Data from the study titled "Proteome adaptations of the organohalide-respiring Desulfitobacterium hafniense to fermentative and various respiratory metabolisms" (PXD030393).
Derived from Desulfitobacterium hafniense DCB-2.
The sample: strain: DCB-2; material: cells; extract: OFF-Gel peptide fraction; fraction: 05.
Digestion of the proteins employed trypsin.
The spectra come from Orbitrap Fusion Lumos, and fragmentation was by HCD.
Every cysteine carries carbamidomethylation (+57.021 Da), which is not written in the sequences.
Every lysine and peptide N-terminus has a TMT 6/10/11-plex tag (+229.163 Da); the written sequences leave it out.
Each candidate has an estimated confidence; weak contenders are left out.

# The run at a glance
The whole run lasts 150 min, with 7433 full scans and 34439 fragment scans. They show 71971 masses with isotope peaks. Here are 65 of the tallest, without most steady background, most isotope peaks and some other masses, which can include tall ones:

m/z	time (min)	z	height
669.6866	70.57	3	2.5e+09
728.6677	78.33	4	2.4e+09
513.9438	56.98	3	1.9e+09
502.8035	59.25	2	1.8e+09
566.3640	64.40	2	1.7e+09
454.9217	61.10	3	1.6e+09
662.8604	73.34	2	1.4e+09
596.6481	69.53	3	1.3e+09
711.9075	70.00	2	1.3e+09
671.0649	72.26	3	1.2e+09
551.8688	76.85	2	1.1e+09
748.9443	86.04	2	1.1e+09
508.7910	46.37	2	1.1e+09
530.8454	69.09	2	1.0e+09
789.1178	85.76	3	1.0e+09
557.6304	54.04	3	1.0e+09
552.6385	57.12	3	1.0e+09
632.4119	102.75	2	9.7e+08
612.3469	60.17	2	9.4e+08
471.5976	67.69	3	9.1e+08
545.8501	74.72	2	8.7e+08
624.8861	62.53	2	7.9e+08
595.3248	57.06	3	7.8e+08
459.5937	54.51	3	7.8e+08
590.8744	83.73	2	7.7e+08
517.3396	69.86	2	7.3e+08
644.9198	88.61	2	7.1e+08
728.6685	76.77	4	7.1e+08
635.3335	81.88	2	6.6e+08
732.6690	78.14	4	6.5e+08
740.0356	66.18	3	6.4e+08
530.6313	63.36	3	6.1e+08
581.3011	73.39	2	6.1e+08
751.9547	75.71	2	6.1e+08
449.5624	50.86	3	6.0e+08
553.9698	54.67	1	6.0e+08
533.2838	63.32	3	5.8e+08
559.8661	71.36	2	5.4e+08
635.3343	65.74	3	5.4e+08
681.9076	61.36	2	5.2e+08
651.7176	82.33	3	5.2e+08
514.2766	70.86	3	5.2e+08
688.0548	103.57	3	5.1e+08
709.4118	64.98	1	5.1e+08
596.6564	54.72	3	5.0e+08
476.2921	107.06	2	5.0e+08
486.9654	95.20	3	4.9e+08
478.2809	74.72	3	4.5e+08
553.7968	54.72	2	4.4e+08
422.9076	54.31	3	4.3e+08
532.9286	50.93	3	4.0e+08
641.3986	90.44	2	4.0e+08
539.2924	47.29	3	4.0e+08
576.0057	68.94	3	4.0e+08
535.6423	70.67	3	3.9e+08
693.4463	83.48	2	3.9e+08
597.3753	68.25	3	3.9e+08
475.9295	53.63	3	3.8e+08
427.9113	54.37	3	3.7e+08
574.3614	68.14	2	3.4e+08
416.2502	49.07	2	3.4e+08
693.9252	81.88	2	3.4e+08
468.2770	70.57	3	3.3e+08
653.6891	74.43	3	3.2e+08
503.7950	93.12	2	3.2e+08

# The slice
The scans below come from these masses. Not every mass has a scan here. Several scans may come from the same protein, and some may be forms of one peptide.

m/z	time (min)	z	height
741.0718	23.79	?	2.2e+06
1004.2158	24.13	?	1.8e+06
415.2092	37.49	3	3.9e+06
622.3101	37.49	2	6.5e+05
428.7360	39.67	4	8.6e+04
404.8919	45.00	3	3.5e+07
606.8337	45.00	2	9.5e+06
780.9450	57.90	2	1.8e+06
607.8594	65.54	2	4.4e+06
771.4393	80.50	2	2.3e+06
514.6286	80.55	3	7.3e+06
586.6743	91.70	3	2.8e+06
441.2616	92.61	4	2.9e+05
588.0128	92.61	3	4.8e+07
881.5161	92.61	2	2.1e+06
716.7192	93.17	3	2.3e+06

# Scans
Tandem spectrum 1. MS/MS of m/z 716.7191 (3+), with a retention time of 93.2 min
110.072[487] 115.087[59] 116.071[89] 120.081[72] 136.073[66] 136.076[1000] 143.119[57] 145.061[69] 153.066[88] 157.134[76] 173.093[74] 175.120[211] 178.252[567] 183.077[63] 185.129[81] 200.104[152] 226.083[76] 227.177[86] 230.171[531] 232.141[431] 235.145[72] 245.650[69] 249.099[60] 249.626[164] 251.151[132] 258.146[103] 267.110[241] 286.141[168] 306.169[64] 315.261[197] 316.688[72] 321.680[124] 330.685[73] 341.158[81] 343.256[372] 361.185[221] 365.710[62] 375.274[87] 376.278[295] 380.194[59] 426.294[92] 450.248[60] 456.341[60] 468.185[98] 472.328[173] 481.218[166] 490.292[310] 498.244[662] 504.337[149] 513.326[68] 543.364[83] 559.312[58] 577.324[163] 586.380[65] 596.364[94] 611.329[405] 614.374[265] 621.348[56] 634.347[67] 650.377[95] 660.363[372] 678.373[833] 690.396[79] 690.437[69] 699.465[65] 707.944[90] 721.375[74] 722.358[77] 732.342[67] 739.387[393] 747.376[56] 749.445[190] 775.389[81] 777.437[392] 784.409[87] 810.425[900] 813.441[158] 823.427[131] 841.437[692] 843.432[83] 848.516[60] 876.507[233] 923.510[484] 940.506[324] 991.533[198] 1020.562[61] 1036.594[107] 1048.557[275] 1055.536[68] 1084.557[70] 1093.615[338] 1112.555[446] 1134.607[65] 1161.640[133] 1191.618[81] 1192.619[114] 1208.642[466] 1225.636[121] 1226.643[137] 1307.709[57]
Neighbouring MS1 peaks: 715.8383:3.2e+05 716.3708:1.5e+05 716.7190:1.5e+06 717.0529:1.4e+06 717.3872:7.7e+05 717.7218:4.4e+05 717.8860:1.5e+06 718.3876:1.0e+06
Ions assigned: 136.08 is immonium Y, 810.43 is y7, 678.37 is b4, 841.44 is b5, 498.24 is y4, 230.17 is whole tag, 110.07 is immonium H, 923.51 is y8, 1208.64 is y11, 1112.56 is b8, 232.14 is y2, 611.33 is y5, 739.39 is y6, 777.44 is b5-CH4SO, 660.36 is b4-H2O, 343.26 is b1, 1093.62 is y10, 940.51 is b6, 490.29 is b2, 1048.56 is b8-CH4SO, 614.37 is b4-CH4SO, 267.11 is int(HE), 876.51 is b6-CH4SO, 361.19 is y3, 175.12 is y1, 991.53 is b7-CH4SO, 315.26 is a1, 286.14 is int(N(deam)GL), 481.22 is y4-NH3, 249.63 is y4 2+, 577.32 is b3, 813.44 is a5, 200.10 is int(AQ), 1226.64 is b9 isotope, 1161.64 is b9-CH4SO, 251.15 is int(IH), 823.43 is b5-H2O, 1225.64 is b9, 1192.62 is y11-NH3 isotope, 1036.59 is y9, 650.38 is a4, 426.29 is b2-CH4SO, 227.18 is int(LL), 1191.62 is y11-NH3, 185.13 is int(LA), 722.36 is y6-NH3, 157.13 is int(LA-CO), 721.38 is y6-H2O, 1084.56 is a8, 1055.54 is b7, 513.33 is b3-CH4SO, 306.17 is y5 2+, 249.10 is int(HE-H2O), 450.25 is int(AQIH), 380.19 is int(IHE), 559.31 is b3-H2O, 1307.71 is y12
Peptide candidates:
1. LM(ox)STYVN(deam)GLLAQIHEGR | 0.99

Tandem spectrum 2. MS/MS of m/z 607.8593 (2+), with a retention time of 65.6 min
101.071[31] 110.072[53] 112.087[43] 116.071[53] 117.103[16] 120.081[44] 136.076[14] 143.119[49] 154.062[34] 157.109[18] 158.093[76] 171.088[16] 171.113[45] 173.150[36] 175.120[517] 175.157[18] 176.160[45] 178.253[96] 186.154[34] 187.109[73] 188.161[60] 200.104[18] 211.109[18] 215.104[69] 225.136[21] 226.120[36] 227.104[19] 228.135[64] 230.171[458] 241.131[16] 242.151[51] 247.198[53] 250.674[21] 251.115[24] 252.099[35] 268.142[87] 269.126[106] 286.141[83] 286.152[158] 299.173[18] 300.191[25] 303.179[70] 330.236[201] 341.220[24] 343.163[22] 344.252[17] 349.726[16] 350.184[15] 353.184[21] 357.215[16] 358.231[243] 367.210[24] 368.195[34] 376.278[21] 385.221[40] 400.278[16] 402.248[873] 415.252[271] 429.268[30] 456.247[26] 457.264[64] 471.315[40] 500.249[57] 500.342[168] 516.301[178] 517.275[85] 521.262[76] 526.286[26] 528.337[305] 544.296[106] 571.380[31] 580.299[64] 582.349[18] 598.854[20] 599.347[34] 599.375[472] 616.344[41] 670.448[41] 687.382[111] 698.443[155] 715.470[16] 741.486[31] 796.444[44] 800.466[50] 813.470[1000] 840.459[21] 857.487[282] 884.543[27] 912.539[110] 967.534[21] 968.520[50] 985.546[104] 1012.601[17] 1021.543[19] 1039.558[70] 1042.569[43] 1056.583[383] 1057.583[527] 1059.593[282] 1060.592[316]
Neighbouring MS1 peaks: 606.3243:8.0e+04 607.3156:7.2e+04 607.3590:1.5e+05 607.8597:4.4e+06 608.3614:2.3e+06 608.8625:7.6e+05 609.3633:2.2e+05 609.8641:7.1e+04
Ions assigned: 813.47 is b6, 402.25 is y3, 175.12 is y1, 599.38 is b4, 230.17 is whole tag, 528.34 is b3, 857.49 is y8, 415.25 is b2, 358.23 is b1, 330.24 is a1, 500.34 is a3, 286.15 is y2-NH3, 698.44 is b5, 687.38 is y6, 912.54 is b7, 517.28 is y4, 286.14 is int(AVD), 158.09 is y1-NH3, 187.11 is int(VD-CO), 303.18 is y2, 215.10 is int(VD), 228.14 is int(VQ), 500.25 is y4-NH3, 242.15 is int(GIA), 800.47 is y7, 143.12 is int(GI-CO), 171.11 is int(GI), 796.44 is b6-NH3, 112.09 is immonium R-NH3, 616.34 is y5, 670.45 is a5, 385.22 is y3-NH3, 599.35 is parent-NH3 2+, 571.38 is a4, 101.07 is immonium Q, 884.54 is a7, 341.22 is int(GIAV), 343.16 is int(DVQ), 840.46 is y8-NH3, 598.85 is parent-H2O 2+, 582.35 is b4-NH3, 157.11 is y1-H2O
Peptide candidates:
1. QGIAVDVQR | 0.99

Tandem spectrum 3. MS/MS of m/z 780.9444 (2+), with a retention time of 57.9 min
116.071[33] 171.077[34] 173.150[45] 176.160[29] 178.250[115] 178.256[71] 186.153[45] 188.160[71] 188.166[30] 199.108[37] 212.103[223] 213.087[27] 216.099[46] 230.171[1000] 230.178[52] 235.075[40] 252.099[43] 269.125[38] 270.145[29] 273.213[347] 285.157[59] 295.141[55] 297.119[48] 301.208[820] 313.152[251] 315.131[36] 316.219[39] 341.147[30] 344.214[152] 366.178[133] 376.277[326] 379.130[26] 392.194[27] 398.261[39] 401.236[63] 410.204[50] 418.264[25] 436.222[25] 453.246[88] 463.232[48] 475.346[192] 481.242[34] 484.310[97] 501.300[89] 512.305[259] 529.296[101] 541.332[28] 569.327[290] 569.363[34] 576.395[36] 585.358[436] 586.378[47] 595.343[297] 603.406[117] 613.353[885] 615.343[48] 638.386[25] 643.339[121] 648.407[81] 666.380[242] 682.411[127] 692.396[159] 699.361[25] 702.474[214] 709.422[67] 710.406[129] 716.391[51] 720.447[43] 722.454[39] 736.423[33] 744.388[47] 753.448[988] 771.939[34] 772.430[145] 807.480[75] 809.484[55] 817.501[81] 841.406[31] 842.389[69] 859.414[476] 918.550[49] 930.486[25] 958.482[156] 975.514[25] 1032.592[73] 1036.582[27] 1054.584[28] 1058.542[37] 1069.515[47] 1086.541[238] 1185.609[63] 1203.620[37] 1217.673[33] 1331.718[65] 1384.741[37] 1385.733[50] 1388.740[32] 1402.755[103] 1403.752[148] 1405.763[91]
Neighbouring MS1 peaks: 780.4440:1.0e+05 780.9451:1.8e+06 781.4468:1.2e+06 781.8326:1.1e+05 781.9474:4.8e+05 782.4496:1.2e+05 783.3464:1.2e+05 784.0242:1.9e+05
Ions assigned: 230.17 is whole tag, 859.41 is b6, 376.28 is y1, 1086.54 is b8, 702.47 is y4, 475.35 is y2, 958.48 is b7, 344.21 is b1, 772.43 is parent-NH3 2+, 643.34 is b4, 603.41 is y3, 529.30 is b3, 501.30 is a3, 817.50 is y5, 1032.59 is y7, 842.39 is b6-NH3, 401.24 is b2, 1185.61 is b9, 716.39 is a5, 918.55 is y6, 615.34 is a4, 586.38 is y3-NH3, 1069.52 is b8-NH3, 744.39 is b5, 316.22 is a1, 1058.54 is a8, 771.94 is parent-H2O 2+, 1217.67 is y9, 841.41 is b6-H2O, 930.49 is a7
Peptide candidates:
1. NGQNTDVQVK | 0.99

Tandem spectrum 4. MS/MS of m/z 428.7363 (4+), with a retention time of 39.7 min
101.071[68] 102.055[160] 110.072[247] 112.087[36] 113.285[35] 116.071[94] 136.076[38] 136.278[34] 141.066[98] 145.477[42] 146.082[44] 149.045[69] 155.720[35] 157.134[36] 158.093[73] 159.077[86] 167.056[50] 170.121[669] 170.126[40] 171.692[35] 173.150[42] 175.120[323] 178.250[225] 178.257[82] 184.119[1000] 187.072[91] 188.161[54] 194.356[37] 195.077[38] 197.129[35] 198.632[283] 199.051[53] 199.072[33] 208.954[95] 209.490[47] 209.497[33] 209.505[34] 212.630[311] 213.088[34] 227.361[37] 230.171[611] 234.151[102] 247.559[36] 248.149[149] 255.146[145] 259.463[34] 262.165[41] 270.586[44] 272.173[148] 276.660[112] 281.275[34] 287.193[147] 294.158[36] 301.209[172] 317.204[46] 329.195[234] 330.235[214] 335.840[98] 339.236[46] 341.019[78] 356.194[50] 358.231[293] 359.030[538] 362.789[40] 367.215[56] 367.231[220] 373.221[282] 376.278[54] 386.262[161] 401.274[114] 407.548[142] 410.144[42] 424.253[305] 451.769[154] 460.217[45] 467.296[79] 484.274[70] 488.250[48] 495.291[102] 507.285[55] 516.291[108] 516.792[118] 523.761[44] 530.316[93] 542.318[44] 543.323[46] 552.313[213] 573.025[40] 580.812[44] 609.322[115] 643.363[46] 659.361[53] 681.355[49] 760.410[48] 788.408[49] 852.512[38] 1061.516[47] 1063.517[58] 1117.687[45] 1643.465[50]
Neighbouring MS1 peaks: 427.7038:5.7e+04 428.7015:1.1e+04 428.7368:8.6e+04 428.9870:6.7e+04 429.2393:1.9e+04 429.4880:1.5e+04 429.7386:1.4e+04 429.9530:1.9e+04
Ions assigned: 184.12 is b1 2+, 230.17 is whole tag, 175.12 is y1, 212.63 is b2 2+, 424.25 is b2, 373.22 is y3, 110.07 is immonium H, 367.23 is b1, 552.31 is b4, 102.06 is immonium E, 451.77 is y6 2+, 248.15 is b3 2+, 272.17 is y2, 255.15 is y2-NH3, 516.79 is y7 2+ isotope, 609.32 is y9 2+, 276.66 is b4 2+, 516.29 is y7 2+, 495.29 is b3, 530.32 is int(GKD), 467.30 is a3, 158.09 is y1-NH3, 507.29 is y7-H2O 2+, 659.36 is int(EGKD), 356.19 is y3-NH3, 681.36 is b5, 488.25 is y4, 339.24 is a1, 580.81 is y8 2+, 112.09 is immonium R-NH3
Peptide candidates:
1. HGAGEEGKDTPR | 0.99

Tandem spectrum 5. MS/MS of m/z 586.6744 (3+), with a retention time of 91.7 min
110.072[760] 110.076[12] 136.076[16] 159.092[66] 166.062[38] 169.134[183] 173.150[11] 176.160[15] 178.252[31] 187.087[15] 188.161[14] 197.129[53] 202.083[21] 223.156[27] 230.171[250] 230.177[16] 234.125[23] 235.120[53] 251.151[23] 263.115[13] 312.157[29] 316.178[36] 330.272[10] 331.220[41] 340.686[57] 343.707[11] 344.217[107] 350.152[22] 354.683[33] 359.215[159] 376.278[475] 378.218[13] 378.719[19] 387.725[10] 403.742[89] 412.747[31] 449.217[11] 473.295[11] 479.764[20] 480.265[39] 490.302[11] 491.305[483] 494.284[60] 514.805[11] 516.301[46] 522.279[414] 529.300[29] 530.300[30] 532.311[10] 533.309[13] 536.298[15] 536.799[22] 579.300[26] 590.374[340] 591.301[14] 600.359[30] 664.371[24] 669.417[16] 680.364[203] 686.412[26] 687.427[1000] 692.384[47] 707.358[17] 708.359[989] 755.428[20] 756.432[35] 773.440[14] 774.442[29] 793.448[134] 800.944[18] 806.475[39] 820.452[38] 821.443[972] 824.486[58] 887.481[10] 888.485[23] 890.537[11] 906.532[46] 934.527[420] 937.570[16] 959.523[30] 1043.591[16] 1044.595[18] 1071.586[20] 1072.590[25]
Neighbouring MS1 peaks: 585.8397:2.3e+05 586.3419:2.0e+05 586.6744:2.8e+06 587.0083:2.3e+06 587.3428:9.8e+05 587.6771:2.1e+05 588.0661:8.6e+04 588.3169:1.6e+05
Ions assigned: 687.43 is y4, 708.36 is b3, 821.44 is b4, 110.07 is immonium H, 491.31 is y2, 376.28 is y1, 934.53 is b5, 522.28 is b2, 590.37 is y3, 230.17 is whole tag, 680.36 is a3, 169.13 is int(PV-CO), 359.22 is b1, 793.45 is a4, 344.22 is y4 2+, 403.74 is y5-H2O 2+, 159.09 is immonium W, 494.28 is a2, 824.49 is y5, 197.13 is int(PV), 235.12 is int(HP), 906.53 is a5, 331.22 is a1, 806.48 is y5-H2O, 412.75 is y5 2+, 312.16 is int(PVD), 223.16 is int(IH-CO), 1072.59 is b6 isotope, 251.15 is int(IH), 350.15 is int(YW), 1071.59 is b6, 1044.60 is a6 isotope, 136.08 is immonium Y, 669.42 is y4-H2O, 937.57 is y6, 1043.59 is a6, 536.30 is b6 2+, 449.22 is int(HPVD), 473.30 is y2-H2O
Peptide candidates:
1. EYWIIHPVDK | 0.99

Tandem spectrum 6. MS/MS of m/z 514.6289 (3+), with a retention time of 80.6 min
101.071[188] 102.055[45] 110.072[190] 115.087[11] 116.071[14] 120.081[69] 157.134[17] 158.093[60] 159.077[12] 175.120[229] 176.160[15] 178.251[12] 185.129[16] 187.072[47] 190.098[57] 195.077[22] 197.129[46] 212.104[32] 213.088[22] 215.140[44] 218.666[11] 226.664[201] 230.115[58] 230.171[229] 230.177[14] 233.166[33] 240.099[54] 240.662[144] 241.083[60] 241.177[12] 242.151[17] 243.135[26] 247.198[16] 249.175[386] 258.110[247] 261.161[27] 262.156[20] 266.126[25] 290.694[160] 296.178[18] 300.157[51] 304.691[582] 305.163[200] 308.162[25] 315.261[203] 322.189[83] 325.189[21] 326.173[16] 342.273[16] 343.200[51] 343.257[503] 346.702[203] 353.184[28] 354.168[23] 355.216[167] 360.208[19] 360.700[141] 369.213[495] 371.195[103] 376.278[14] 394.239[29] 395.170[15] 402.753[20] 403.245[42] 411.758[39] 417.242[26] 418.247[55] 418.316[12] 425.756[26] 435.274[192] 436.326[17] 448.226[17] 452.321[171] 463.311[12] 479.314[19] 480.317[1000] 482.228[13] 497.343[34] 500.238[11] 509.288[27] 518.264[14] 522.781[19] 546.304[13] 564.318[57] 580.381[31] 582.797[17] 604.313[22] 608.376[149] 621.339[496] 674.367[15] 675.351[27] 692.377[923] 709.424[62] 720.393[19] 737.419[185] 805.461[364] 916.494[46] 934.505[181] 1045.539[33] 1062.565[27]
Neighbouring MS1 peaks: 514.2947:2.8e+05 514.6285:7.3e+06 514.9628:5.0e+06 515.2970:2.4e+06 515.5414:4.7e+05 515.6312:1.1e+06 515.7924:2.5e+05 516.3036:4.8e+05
Ions assigned: 480.32 is b2, 692.38 is y6, 304.69 is b3 2+, 343.26 is b1, 621.34 is y5, 369.21 is b4 2+, 805.46 is y7, 258.11 is int(QE), 230.17 is whole tag, 175.12 is y1, 315.26 is a1, 305.16 is y2-NH3, 435.27 is y3, 110.07 is immonium H, 101.07 is immonium Q, 737.42 is b4, 934.51 is y8, 452.32 is a2, 608.38 is b3, 240.66 is b2 2+, 360.70 is b4-NH3 2+, 371.20 is int(QEI), 322.19 is y2, 120.08 is immonium F, 709.42 is a4, 158.09 is y1-NH3, 230.12 is int(QE-CO), 564.32 is y4, 418.25 is y3-NH3, 240.10 is int(QE-H2O), 300.16 is int(GEI), 187.07 is int(GE), 916.49 is y8-H2O, 102.06 is immonium E, 215.14 is int(EI-CO), 233.17 is int(IF-CO), 1045.54 is y9-NH3, 580.38 is a3, 353.18 is int(QEI-H2O), 675.35 is y6-NH3, 261.16 is int(IF), 1062.57 is y9, 243.14 is int(EI), 425.76 is b5 2+, 417.24 is b5-NH3 2+, 266.13 is int(HQ), 604.31 is y5-NH3, 522.78 is y9-H2O 2+, 360.21 is b4-H2O 2+, 720.39 is b4-NH3, 296.18 is b3-NH3 2+, 157.13 is int(IA-CO), 242.15 is int(IAG), 185.13 is int(IA), 674.37 is y6-H2O, 395.17 is int(HQE), 546.30 is y4-H2O, 159.08 is int(GE-CO)
Peptide candidates:
1. IHQEIAGEIFR | 0.99

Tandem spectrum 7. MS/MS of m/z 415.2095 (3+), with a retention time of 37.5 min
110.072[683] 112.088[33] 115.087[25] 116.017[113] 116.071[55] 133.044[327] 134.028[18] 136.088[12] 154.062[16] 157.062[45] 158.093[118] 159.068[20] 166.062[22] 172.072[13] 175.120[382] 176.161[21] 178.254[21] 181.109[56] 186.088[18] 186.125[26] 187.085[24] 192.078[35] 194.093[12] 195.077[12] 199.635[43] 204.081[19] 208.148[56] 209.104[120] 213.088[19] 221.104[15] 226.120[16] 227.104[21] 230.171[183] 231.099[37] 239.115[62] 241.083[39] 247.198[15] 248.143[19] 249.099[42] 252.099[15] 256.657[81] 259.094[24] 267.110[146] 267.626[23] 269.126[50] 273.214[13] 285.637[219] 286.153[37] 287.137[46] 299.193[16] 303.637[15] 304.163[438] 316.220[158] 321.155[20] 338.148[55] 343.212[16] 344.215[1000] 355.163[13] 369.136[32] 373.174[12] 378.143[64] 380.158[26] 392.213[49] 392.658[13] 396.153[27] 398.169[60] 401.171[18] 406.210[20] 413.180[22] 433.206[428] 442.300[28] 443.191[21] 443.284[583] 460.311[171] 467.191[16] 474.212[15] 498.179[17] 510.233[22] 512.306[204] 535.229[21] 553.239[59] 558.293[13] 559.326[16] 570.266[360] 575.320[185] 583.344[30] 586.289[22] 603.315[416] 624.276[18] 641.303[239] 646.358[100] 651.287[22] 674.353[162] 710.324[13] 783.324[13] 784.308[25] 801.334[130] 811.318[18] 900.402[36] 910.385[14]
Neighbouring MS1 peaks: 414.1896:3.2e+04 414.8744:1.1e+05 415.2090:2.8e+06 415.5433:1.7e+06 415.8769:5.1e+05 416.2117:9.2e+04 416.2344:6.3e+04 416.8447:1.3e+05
Ions assigned: 344.22 is b1, 110.07 is immonium H, 443.28 is b2, 304.16 is y2, 433.21 is y3, 603.32 is b3, 175.12 is y1, 570.27 is y4, 133.04 is immonium C(cam), 641.30 is y5, 285.64 is y4 2+, 575.32 is a3, 230.17 is whole tag, 674.35 is b4, 316.22 is a1, 267.11 is int(HE), 801.33 is y6, 209.10 is int(AH), 158.09 is y1-NH3, 646.36 is a4, 378.14 is int(HEE-H2O), 239.12 is int(HE-CO), 553.24 is y4-NH3, 181.11 is int(AH-CO), 338.15 is int(AHE), 287.14 is y2-NH3, 249.10 is int(HE-H2O), 241.08 is int(EE-H2O), 286.15 is y2-H2O, 231.10 is int(EE-CO), 900.40 is y7, 112.09 is immonium R-NH3, 369.14 is int(CAH), 396.15 is int(HEE), 784.31 is y6-NH3, 259.09 is int(EE), 586.29 is b3-NH3, 406.21 is b5 2+, 321.16 is y5 2+, 401.17 is y6 2+, 624.28 is y5-NH3, 498.18 is int(CAHE), 467.19 is int(AHEE), 783.32 is y6-H2O, 392.66 is y6-NH3 2+
Peptide candidates:
1. NVCAHEER | 0.99

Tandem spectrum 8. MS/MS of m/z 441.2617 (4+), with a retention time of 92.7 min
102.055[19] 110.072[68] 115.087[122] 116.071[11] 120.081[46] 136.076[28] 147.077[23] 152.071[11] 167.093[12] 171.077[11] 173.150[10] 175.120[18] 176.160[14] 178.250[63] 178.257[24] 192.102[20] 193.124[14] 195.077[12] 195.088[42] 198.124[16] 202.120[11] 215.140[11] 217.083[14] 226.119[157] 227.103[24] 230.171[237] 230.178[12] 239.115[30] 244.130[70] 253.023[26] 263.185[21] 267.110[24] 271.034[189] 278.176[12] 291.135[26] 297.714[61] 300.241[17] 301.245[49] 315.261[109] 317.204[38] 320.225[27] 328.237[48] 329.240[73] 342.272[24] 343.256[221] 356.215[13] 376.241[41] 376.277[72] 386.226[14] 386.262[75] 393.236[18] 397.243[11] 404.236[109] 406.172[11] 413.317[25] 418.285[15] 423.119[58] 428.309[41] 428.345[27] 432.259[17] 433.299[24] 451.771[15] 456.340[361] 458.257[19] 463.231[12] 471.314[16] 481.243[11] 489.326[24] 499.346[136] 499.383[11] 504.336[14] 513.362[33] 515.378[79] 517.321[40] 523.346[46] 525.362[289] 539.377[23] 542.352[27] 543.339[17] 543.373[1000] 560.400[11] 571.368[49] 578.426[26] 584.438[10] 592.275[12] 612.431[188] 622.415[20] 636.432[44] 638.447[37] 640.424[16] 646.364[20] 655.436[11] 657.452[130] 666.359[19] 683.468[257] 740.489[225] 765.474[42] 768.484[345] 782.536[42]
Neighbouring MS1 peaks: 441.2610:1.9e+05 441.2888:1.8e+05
Ions assigned: 230.17 is whole tag, 404.24 is b2, 376.28 is y1, 110.07 is immonium H, 523.35 is y2, 120.08 is immonium F, 636.43 is y3, 765.47 is y4, 376.24 is a2, 517.32 is b3, 317.20 is b1, 489.33 is a3, 646.36 is b4, 102.06 is immonium E, 451.77 is y5 2+, 386.23 is b2-H2O
Peptide candidates:
1. SSLELTHELFK | 0.90

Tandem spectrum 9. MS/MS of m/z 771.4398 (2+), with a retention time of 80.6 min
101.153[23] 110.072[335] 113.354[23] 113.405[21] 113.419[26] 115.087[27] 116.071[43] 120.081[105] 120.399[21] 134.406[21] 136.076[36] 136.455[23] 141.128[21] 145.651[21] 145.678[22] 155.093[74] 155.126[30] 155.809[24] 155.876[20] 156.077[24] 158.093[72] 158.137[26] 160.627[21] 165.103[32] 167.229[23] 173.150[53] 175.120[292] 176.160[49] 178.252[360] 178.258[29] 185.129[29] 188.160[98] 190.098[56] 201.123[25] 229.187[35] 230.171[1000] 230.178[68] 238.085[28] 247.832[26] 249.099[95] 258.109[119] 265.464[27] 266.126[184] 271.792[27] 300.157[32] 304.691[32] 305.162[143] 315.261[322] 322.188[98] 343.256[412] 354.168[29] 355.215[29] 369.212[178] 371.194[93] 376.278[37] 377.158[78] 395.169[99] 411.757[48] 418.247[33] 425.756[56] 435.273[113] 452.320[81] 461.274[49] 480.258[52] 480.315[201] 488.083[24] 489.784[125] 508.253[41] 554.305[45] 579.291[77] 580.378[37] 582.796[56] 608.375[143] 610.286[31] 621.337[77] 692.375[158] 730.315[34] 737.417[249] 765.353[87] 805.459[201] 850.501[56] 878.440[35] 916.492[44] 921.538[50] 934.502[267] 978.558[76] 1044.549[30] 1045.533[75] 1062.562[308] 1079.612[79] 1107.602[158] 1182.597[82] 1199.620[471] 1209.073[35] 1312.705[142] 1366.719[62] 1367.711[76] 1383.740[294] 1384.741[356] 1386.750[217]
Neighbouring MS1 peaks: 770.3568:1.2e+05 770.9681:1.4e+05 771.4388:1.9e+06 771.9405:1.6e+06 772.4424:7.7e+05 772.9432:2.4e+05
Same neutral mass as scan 6, at another charge and at about the same time. The peaks in common include scan 6's y1, y2, y3, y5, y6, y7, y8 and y9.
Ions assigned: 230.17 is whole tag, 1199.62 is y10, 343.26 is b1, 110.07 is immonium H, 315.26 is a1, 1062.56 is y9, 175.12 is y1, 934.50 is y8, 737.42 is b4, 805.46 is y7, 480.32 is b2, 266.13 is int(HQ), 692.38 is y6, 1107.60 is b8, 608.38 is b3, 305.16 is y2-NH3, 489.78 is b7 2+, 258.11 is int(QE), 435.27 is y3, 120.08 is immonium F, 395.17 is int(HQE), 322.19 is y2, 371.19 is int(QEI), 1182.60 is y10-NH3, 452.32 is a2, 1079.61 is a8, 377.16 is int(HQE-H2O), 621.34 is y5, 978.56 is b7, 1045.53 is y9-NH3, 158.09 is y1-NH3, 850.50 is b5, 425.76 is b5 2+, 921.54 is b6, 461.27 is b6 2+, 554.31 is b8 2+, 916.49 is y8-H2O, 508.25 is int(HQEI), 580.38 is a3, 418.25 is y3-NH3, 300.16 is int(GEI), 1044.55 is y9-H2O, 185.13 is int(IA)
Peptide candidates:
1. IHQEIAGEIFR | 0.99

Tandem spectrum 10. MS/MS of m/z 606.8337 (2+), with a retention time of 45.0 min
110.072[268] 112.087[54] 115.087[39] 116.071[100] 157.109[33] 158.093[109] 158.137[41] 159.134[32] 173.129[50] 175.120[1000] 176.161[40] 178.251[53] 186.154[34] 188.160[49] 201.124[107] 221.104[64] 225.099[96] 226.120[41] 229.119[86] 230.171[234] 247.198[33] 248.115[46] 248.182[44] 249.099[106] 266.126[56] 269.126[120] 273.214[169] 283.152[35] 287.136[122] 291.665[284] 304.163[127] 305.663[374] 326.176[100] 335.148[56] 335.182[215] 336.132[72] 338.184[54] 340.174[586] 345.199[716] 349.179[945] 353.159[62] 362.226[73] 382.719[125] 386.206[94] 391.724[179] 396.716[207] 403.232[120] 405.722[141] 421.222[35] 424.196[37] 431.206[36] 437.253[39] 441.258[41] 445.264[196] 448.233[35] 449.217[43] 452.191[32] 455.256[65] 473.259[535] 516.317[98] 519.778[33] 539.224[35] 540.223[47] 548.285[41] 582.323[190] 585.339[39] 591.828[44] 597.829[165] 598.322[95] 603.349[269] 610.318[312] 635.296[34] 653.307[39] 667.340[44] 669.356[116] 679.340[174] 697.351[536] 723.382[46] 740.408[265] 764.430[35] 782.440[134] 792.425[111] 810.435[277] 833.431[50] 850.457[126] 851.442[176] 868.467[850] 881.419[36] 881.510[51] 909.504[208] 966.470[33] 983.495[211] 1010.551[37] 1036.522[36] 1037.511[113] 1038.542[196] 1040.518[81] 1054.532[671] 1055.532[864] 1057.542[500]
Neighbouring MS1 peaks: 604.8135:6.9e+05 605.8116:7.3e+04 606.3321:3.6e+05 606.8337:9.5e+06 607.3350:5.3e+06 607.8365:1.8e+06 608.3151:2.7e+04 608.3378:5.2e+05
Ions assigned: 175.12 is y1, 349.18 is b4 2+, 868.47 is y7, 345.20 is b1, 340.17 is b4-H2O 2+, 697.35 is b4, 473.26 is b2, 610.32 is b3, 810.44 is b5, 603.35 is y5, 110.07 is immonium H, 740.41 is y6, 230.17 is whole tag, 909.50 is b6, 396.72 is b5-H2O 2+, 445.26 is a2, 1038.54 is b7, 582.32 is a3, 851.44 is y7-NH3, 679.34 is b4-H2O, 597.83 is parent-H2O 2+, 405.72 is b5 2+, 782.44 is a5, 304.16 is y2, 850.46 is y7-H2O, 287.14 is y2-NH3, 403.23 is y3, 669.36 is a4, 792.43 is b5-H2O, 158.09 is y1-NH3, 201.12 is int(SI), 516.32 is y4, 225.10 is int(HS), 598.32 is parent-NH3 2+, 386.21 is y3-NH3, 229.12 is int(VE), 455.26 is b6 2+, 353.16 is int(QHS), 266.13 is int(QH), 335.15 is int(QHS-H2O), 112.09 is immonium R-NH3, 338.18 is int(HSI), 881.51 is a6, 173.13 is int(SI-CO), 723.38 is y6-NH3, 437.25 is int(HSIV), 585.34 is y5-H2O, 1010.55 is a7, 157.11 is y1-H2O, 519.78 is b7 2+
Peptide candidates:
1. DQHSIVER | 0.99

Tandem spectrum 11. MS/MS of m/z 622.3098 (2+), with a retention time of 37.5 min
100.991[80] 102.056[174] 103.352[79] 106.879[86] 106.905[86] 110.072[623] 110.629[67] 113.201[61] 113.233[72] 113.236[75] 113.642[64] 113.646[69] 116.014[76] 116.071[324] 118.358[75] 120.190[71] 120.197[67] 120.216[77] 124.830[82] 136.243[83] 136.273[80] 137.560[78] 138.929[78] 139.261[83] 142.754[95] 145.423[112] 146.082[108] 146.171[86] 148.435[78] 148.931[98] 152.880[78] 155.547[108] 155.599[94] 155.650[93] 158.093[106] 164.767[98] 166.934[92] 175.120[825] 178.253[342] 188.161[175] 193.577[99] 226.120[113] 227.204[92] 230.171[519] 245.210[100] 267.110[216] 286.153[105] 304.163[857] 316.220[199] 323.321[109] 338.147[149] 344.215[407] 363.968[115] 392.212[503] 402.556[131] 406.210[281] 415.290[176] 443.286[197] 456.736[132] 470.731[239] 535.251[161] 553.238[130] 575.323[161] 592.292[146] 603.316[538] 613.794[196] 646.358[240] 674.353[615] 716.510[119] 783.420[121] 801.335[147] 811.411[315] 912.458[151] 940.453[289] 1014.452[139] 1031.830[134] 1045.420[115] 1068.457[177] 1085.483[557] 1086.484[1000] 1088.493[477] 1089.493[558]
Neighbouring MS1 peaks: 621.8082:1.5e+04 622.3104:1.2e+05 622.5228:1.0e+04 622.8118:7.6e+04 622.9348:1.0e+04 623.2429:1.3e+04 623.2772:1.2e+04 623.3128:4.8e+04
The same neutral mass as scan 7, in a different charge state and at about the same time. Recurring here: scan 7's b1, b2, b3, b4, b5 2+, y1, y2 and y6.
Ions assigned: 304.16 is y2, 175.12 is y1, 110.07 is immonium H, 674.35 is b4, 603.32 is b3, 230.17 is whole tag, 344.22 is b1, 811.41 is b5, 940.45 is b6, 406.21 is b5 2+, 646.36 is a4, 470.73 is b6 2+, 316.22 is a1, 443.29 is b2, 613.79 is parent-NH3 2+, 415.29 is a2, 102.06 is immonium E, 535.25 is b7 2+, 575.32 is a3, 912.46 is a6, 338.15 is int(AHE), 801.34 is y6, 553.24 is y4-NH3, 783.42 is a5, 158.09 is y1-NH3, 286.15 is y2-H2O
Peptide candidates:
1. NVCAHEER | 0.99

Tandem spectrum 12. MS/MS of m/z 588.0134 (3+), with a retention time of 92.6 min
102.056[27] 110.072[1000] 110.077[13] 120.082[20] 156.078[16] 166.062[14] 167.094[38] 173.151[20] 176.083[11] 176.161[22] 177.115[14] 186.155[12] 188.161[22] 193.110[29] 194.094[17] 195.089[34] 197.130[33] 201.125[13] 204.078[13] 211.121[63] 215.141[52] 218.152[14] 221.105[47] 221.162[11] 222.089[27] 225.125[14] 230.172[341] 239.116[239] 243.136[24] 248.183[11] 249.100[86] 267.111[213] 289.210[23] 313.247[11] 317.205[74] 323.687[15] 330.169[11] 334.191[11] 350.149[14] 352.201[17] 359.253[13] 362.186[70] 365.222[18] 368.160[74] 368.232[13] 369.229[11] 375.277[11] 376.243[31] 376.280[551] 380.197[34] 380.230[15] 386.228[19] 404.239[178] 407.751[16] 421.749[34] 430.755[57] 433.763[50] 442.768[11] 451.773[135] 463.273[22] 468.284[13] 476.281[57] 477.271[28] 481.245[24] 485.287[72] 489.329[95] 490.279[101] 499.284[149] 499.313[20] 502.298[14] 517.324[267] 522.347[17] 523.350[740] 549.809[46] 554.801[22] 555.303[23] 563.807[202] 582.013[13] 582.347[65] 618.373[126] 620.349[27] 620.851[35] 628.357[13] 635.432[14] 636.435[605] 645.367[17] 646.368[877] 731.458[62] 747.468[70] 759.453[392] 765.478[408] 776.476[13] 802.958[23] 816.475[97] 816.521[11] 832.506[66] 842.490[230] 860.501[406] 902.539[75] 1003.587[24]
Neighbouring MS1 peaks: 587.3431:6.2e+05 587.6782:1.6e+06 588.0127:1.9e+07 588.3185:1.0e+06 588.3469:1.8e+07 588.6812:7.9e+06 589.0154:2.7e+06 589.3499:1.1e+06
Same neutral mass as scan 8, at another charge and at about the same time. The peaks in common include scan 8's b2, b3, b4, y1, y2, y3, y4 and y5 2+.
Ions assigned: 110.07 is immonium H, 646.37 is b4, 523.35 is y2, 636.44 is y3, 376.28 is y1, 765.48 is y4, 860.50 is b6, 759.45 is b5, 230.17 is whole tag, 517.32 is b3, 239.12 is int(TH), 842.49 is b6-H2O, 267.11 is int(HE), 563.81 is b8 2+, 404.24 is b2, 499.28 is b7 2+, 451.77 is y5 2+, 618.37 is a4, 490.28 is b7-H2O 2+, 489.33 is a3, 249.10 is int(HE-H2O), 902.54 is y5, 317.21 is b1, 368.16 is int(THE), 362.19 is int(HEL-H2O), 747.47 is y4-H2O, 832.51 is a6, 211.12 is int(TH-CO), 731.46 is a5, 215.14 is int(LT), 221.11 is int(TH-H2O), 620.85 is b9 2+ isotope, 380.20 is int(HEL), 197.13 is int(LT-H2O), 376.24 is a2, 620.35 is b9 2+, 102.06 is immonium E, 481.25 is int(ELTH), 243.14 is int(LE), 1003.59 is y6, 289.21 is a1, 555.30 is b8-H2O 2+ isotope, 554.80 is b8-H2O 2+, 499.31 is b3-H2O, 120.08 is immonium F, 386.23 is b2-H2O, 352.20 is int(LTH), 502.30 is y6 2+, 225.13 is int(LE-H2O), 350.15 is int(THE-H2O), 628.36 is b4-H2O, 582.01 is parent-H2O 3+, 201.13 is int(SL), 359.25 is y1-NH3, 442.77 is y5-H2O 2+, 330.17 is int(SLE), 334.19 is int(LTH-H2O)
Peptide candidates:
1. SSLELTHELFK | 0.99

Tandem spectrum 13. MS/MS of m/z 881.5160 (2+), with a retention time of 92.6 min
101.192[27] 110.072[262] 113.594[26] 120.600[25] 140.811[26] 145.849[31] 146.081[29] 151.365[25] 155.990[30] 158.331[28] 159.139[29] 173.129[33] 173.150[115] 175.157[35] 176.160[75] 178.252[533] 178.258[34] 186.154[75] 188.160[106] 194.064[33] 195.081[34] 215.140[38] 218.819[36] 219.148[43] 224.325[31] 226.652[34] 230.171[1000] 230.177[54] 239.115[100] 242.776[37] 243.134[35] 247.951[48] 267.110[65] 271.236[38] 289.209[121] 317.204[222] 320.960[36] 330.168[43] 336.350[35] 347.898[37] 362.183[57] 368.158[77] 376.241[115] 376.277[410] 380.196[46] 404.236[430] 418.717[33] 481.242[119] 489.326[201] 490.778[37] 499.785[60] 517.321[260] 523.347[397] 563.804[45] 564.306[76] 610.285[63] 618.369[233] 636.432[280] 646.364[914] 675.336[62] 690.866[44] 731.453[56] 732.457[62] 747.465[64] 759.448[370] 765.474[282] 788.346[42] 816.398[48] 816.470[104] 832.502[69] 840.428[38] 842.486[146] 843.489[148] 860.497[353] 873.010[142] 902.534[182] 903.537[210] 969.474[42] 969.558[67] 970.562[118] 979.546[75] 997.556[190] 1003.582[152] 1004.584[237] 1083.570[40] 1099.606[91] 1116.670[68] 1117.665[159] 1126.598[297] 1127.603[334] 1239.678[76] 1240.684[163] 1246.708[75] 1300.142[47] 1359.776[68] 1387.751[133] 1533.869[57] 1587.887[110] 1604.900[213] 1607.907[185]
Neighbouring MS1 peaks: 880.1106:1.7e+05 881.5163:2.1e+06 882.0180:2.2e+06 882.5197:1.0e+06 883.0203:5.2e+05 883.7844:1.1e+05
The same neutral mass as scan 8, in a different charge state and at about the same time. Recurring here: scan 8's b1, b2, b3, b4, y1, y2, y3 and y4.
Ions assigned: 230.17 is whole tag, 646.36 is b4, 404.24 is b2, 376.28 is y1, 523.35 is y2, 759.45 is b5, 860.50 is b6, 1127.60 is b8 isotope, 1126.60 is b8, 765.47 is y4, 636.43 is y3, 110.07 is immonium H, 517.32 is b3, 618.37 is a4, 317.20 is b1, 489.33 is a3, 997.56 is b7, 902.53 is y5, 1003.58 is y6, 843.49 is b6-H2O isotope, 842.49 is b6-H2O, 873.01 is parent-NH3 2+, 289.21 is a1, 481.24 is int(ELTH), 376.24 is a2, 239.12 is int(TH), 368.16 is int(THE), 1239.68 is b9, 979.55 is b7-H2O, 832.50 is a6, 1116.67 is y7, 969.56 is a7, 267.11 is int(HE), 747.47 is y4-H2O, 362.18 is int(HEL-H2O), 731.45 is a5, 380.20 is int(HEL), 563.80 is b8 2+, 330.17 is int(SLE), 215.14 is int(LT), 243.13 is int(LE)
Peptide candidates:
1. SSLELTHELFK | 0.99

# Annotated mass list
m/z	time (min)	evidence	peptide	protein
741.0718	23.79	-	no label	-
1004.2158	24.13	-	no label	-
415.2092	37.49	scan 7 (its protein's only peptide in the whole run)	NVCAHEER	Abi family protein (B8FXQ4) (rests on one peptide)
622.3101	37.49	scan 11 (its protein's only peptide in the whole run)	NVCAHEER	Abi family protein (B8FXQ4) (rests on one peptide)
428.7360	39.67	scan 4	HGAGEEGKDTPR	polA
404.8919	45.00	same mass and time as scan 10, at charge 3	DQHSIVER	polA
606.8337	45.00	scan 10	DQHSIVER	polA
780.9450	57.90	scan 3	NGQNTDVQVK	2-alkenal reductase (B8G0H3)
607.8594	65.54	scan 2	QGIAVDVQR	polA
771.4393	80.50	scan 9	IHQEIAGEIFR	Putative restriction endonuclease domain-containing protein (B8FTW3)
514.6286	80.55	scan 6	IHQEIAGEIFR	Putative restriction endonuclease domain-containing protein (B8FTW3)
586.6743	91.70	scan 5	EYWIIHPVDK	Putative restriction endonuclease domain-containing protein (B8FTW3)
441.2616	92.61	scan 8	SSLELTHELFK	2-alkenal reductase (B8G0H3)
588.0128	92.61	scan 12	SSLELTHELFK	2-alkenal reductase (B8G0H3)
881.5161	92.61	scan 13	SSLELTHELFK	2-alkenal reductase (B8G0H3)
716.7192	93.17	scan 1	LM(ox)STYVN(deam)GLLAQIHEGR	polA

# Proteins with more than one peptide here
- Scans 1, 2, 4 and 10: 4 peptides of DNA polymerase I (polA, B8FU82). These scans cover residues 288-299, 487-495, 562-569 and 579-595 of its 873 residues.
- Scans 3, 8, 12 and 13: 2 peptides of 2-alkenal reductase (Dhaf_4915, B8G0H3). These scans cover residues 345-355 and 369-378 of its 385 residues.
- Scans 5, 6 and 9: 2 peptides of Putative restriction endonuclease domain-containing protein (Dhaf_4198, B8FTW3). These scans cover residues 49-59 and 147-156 of its 207 residues.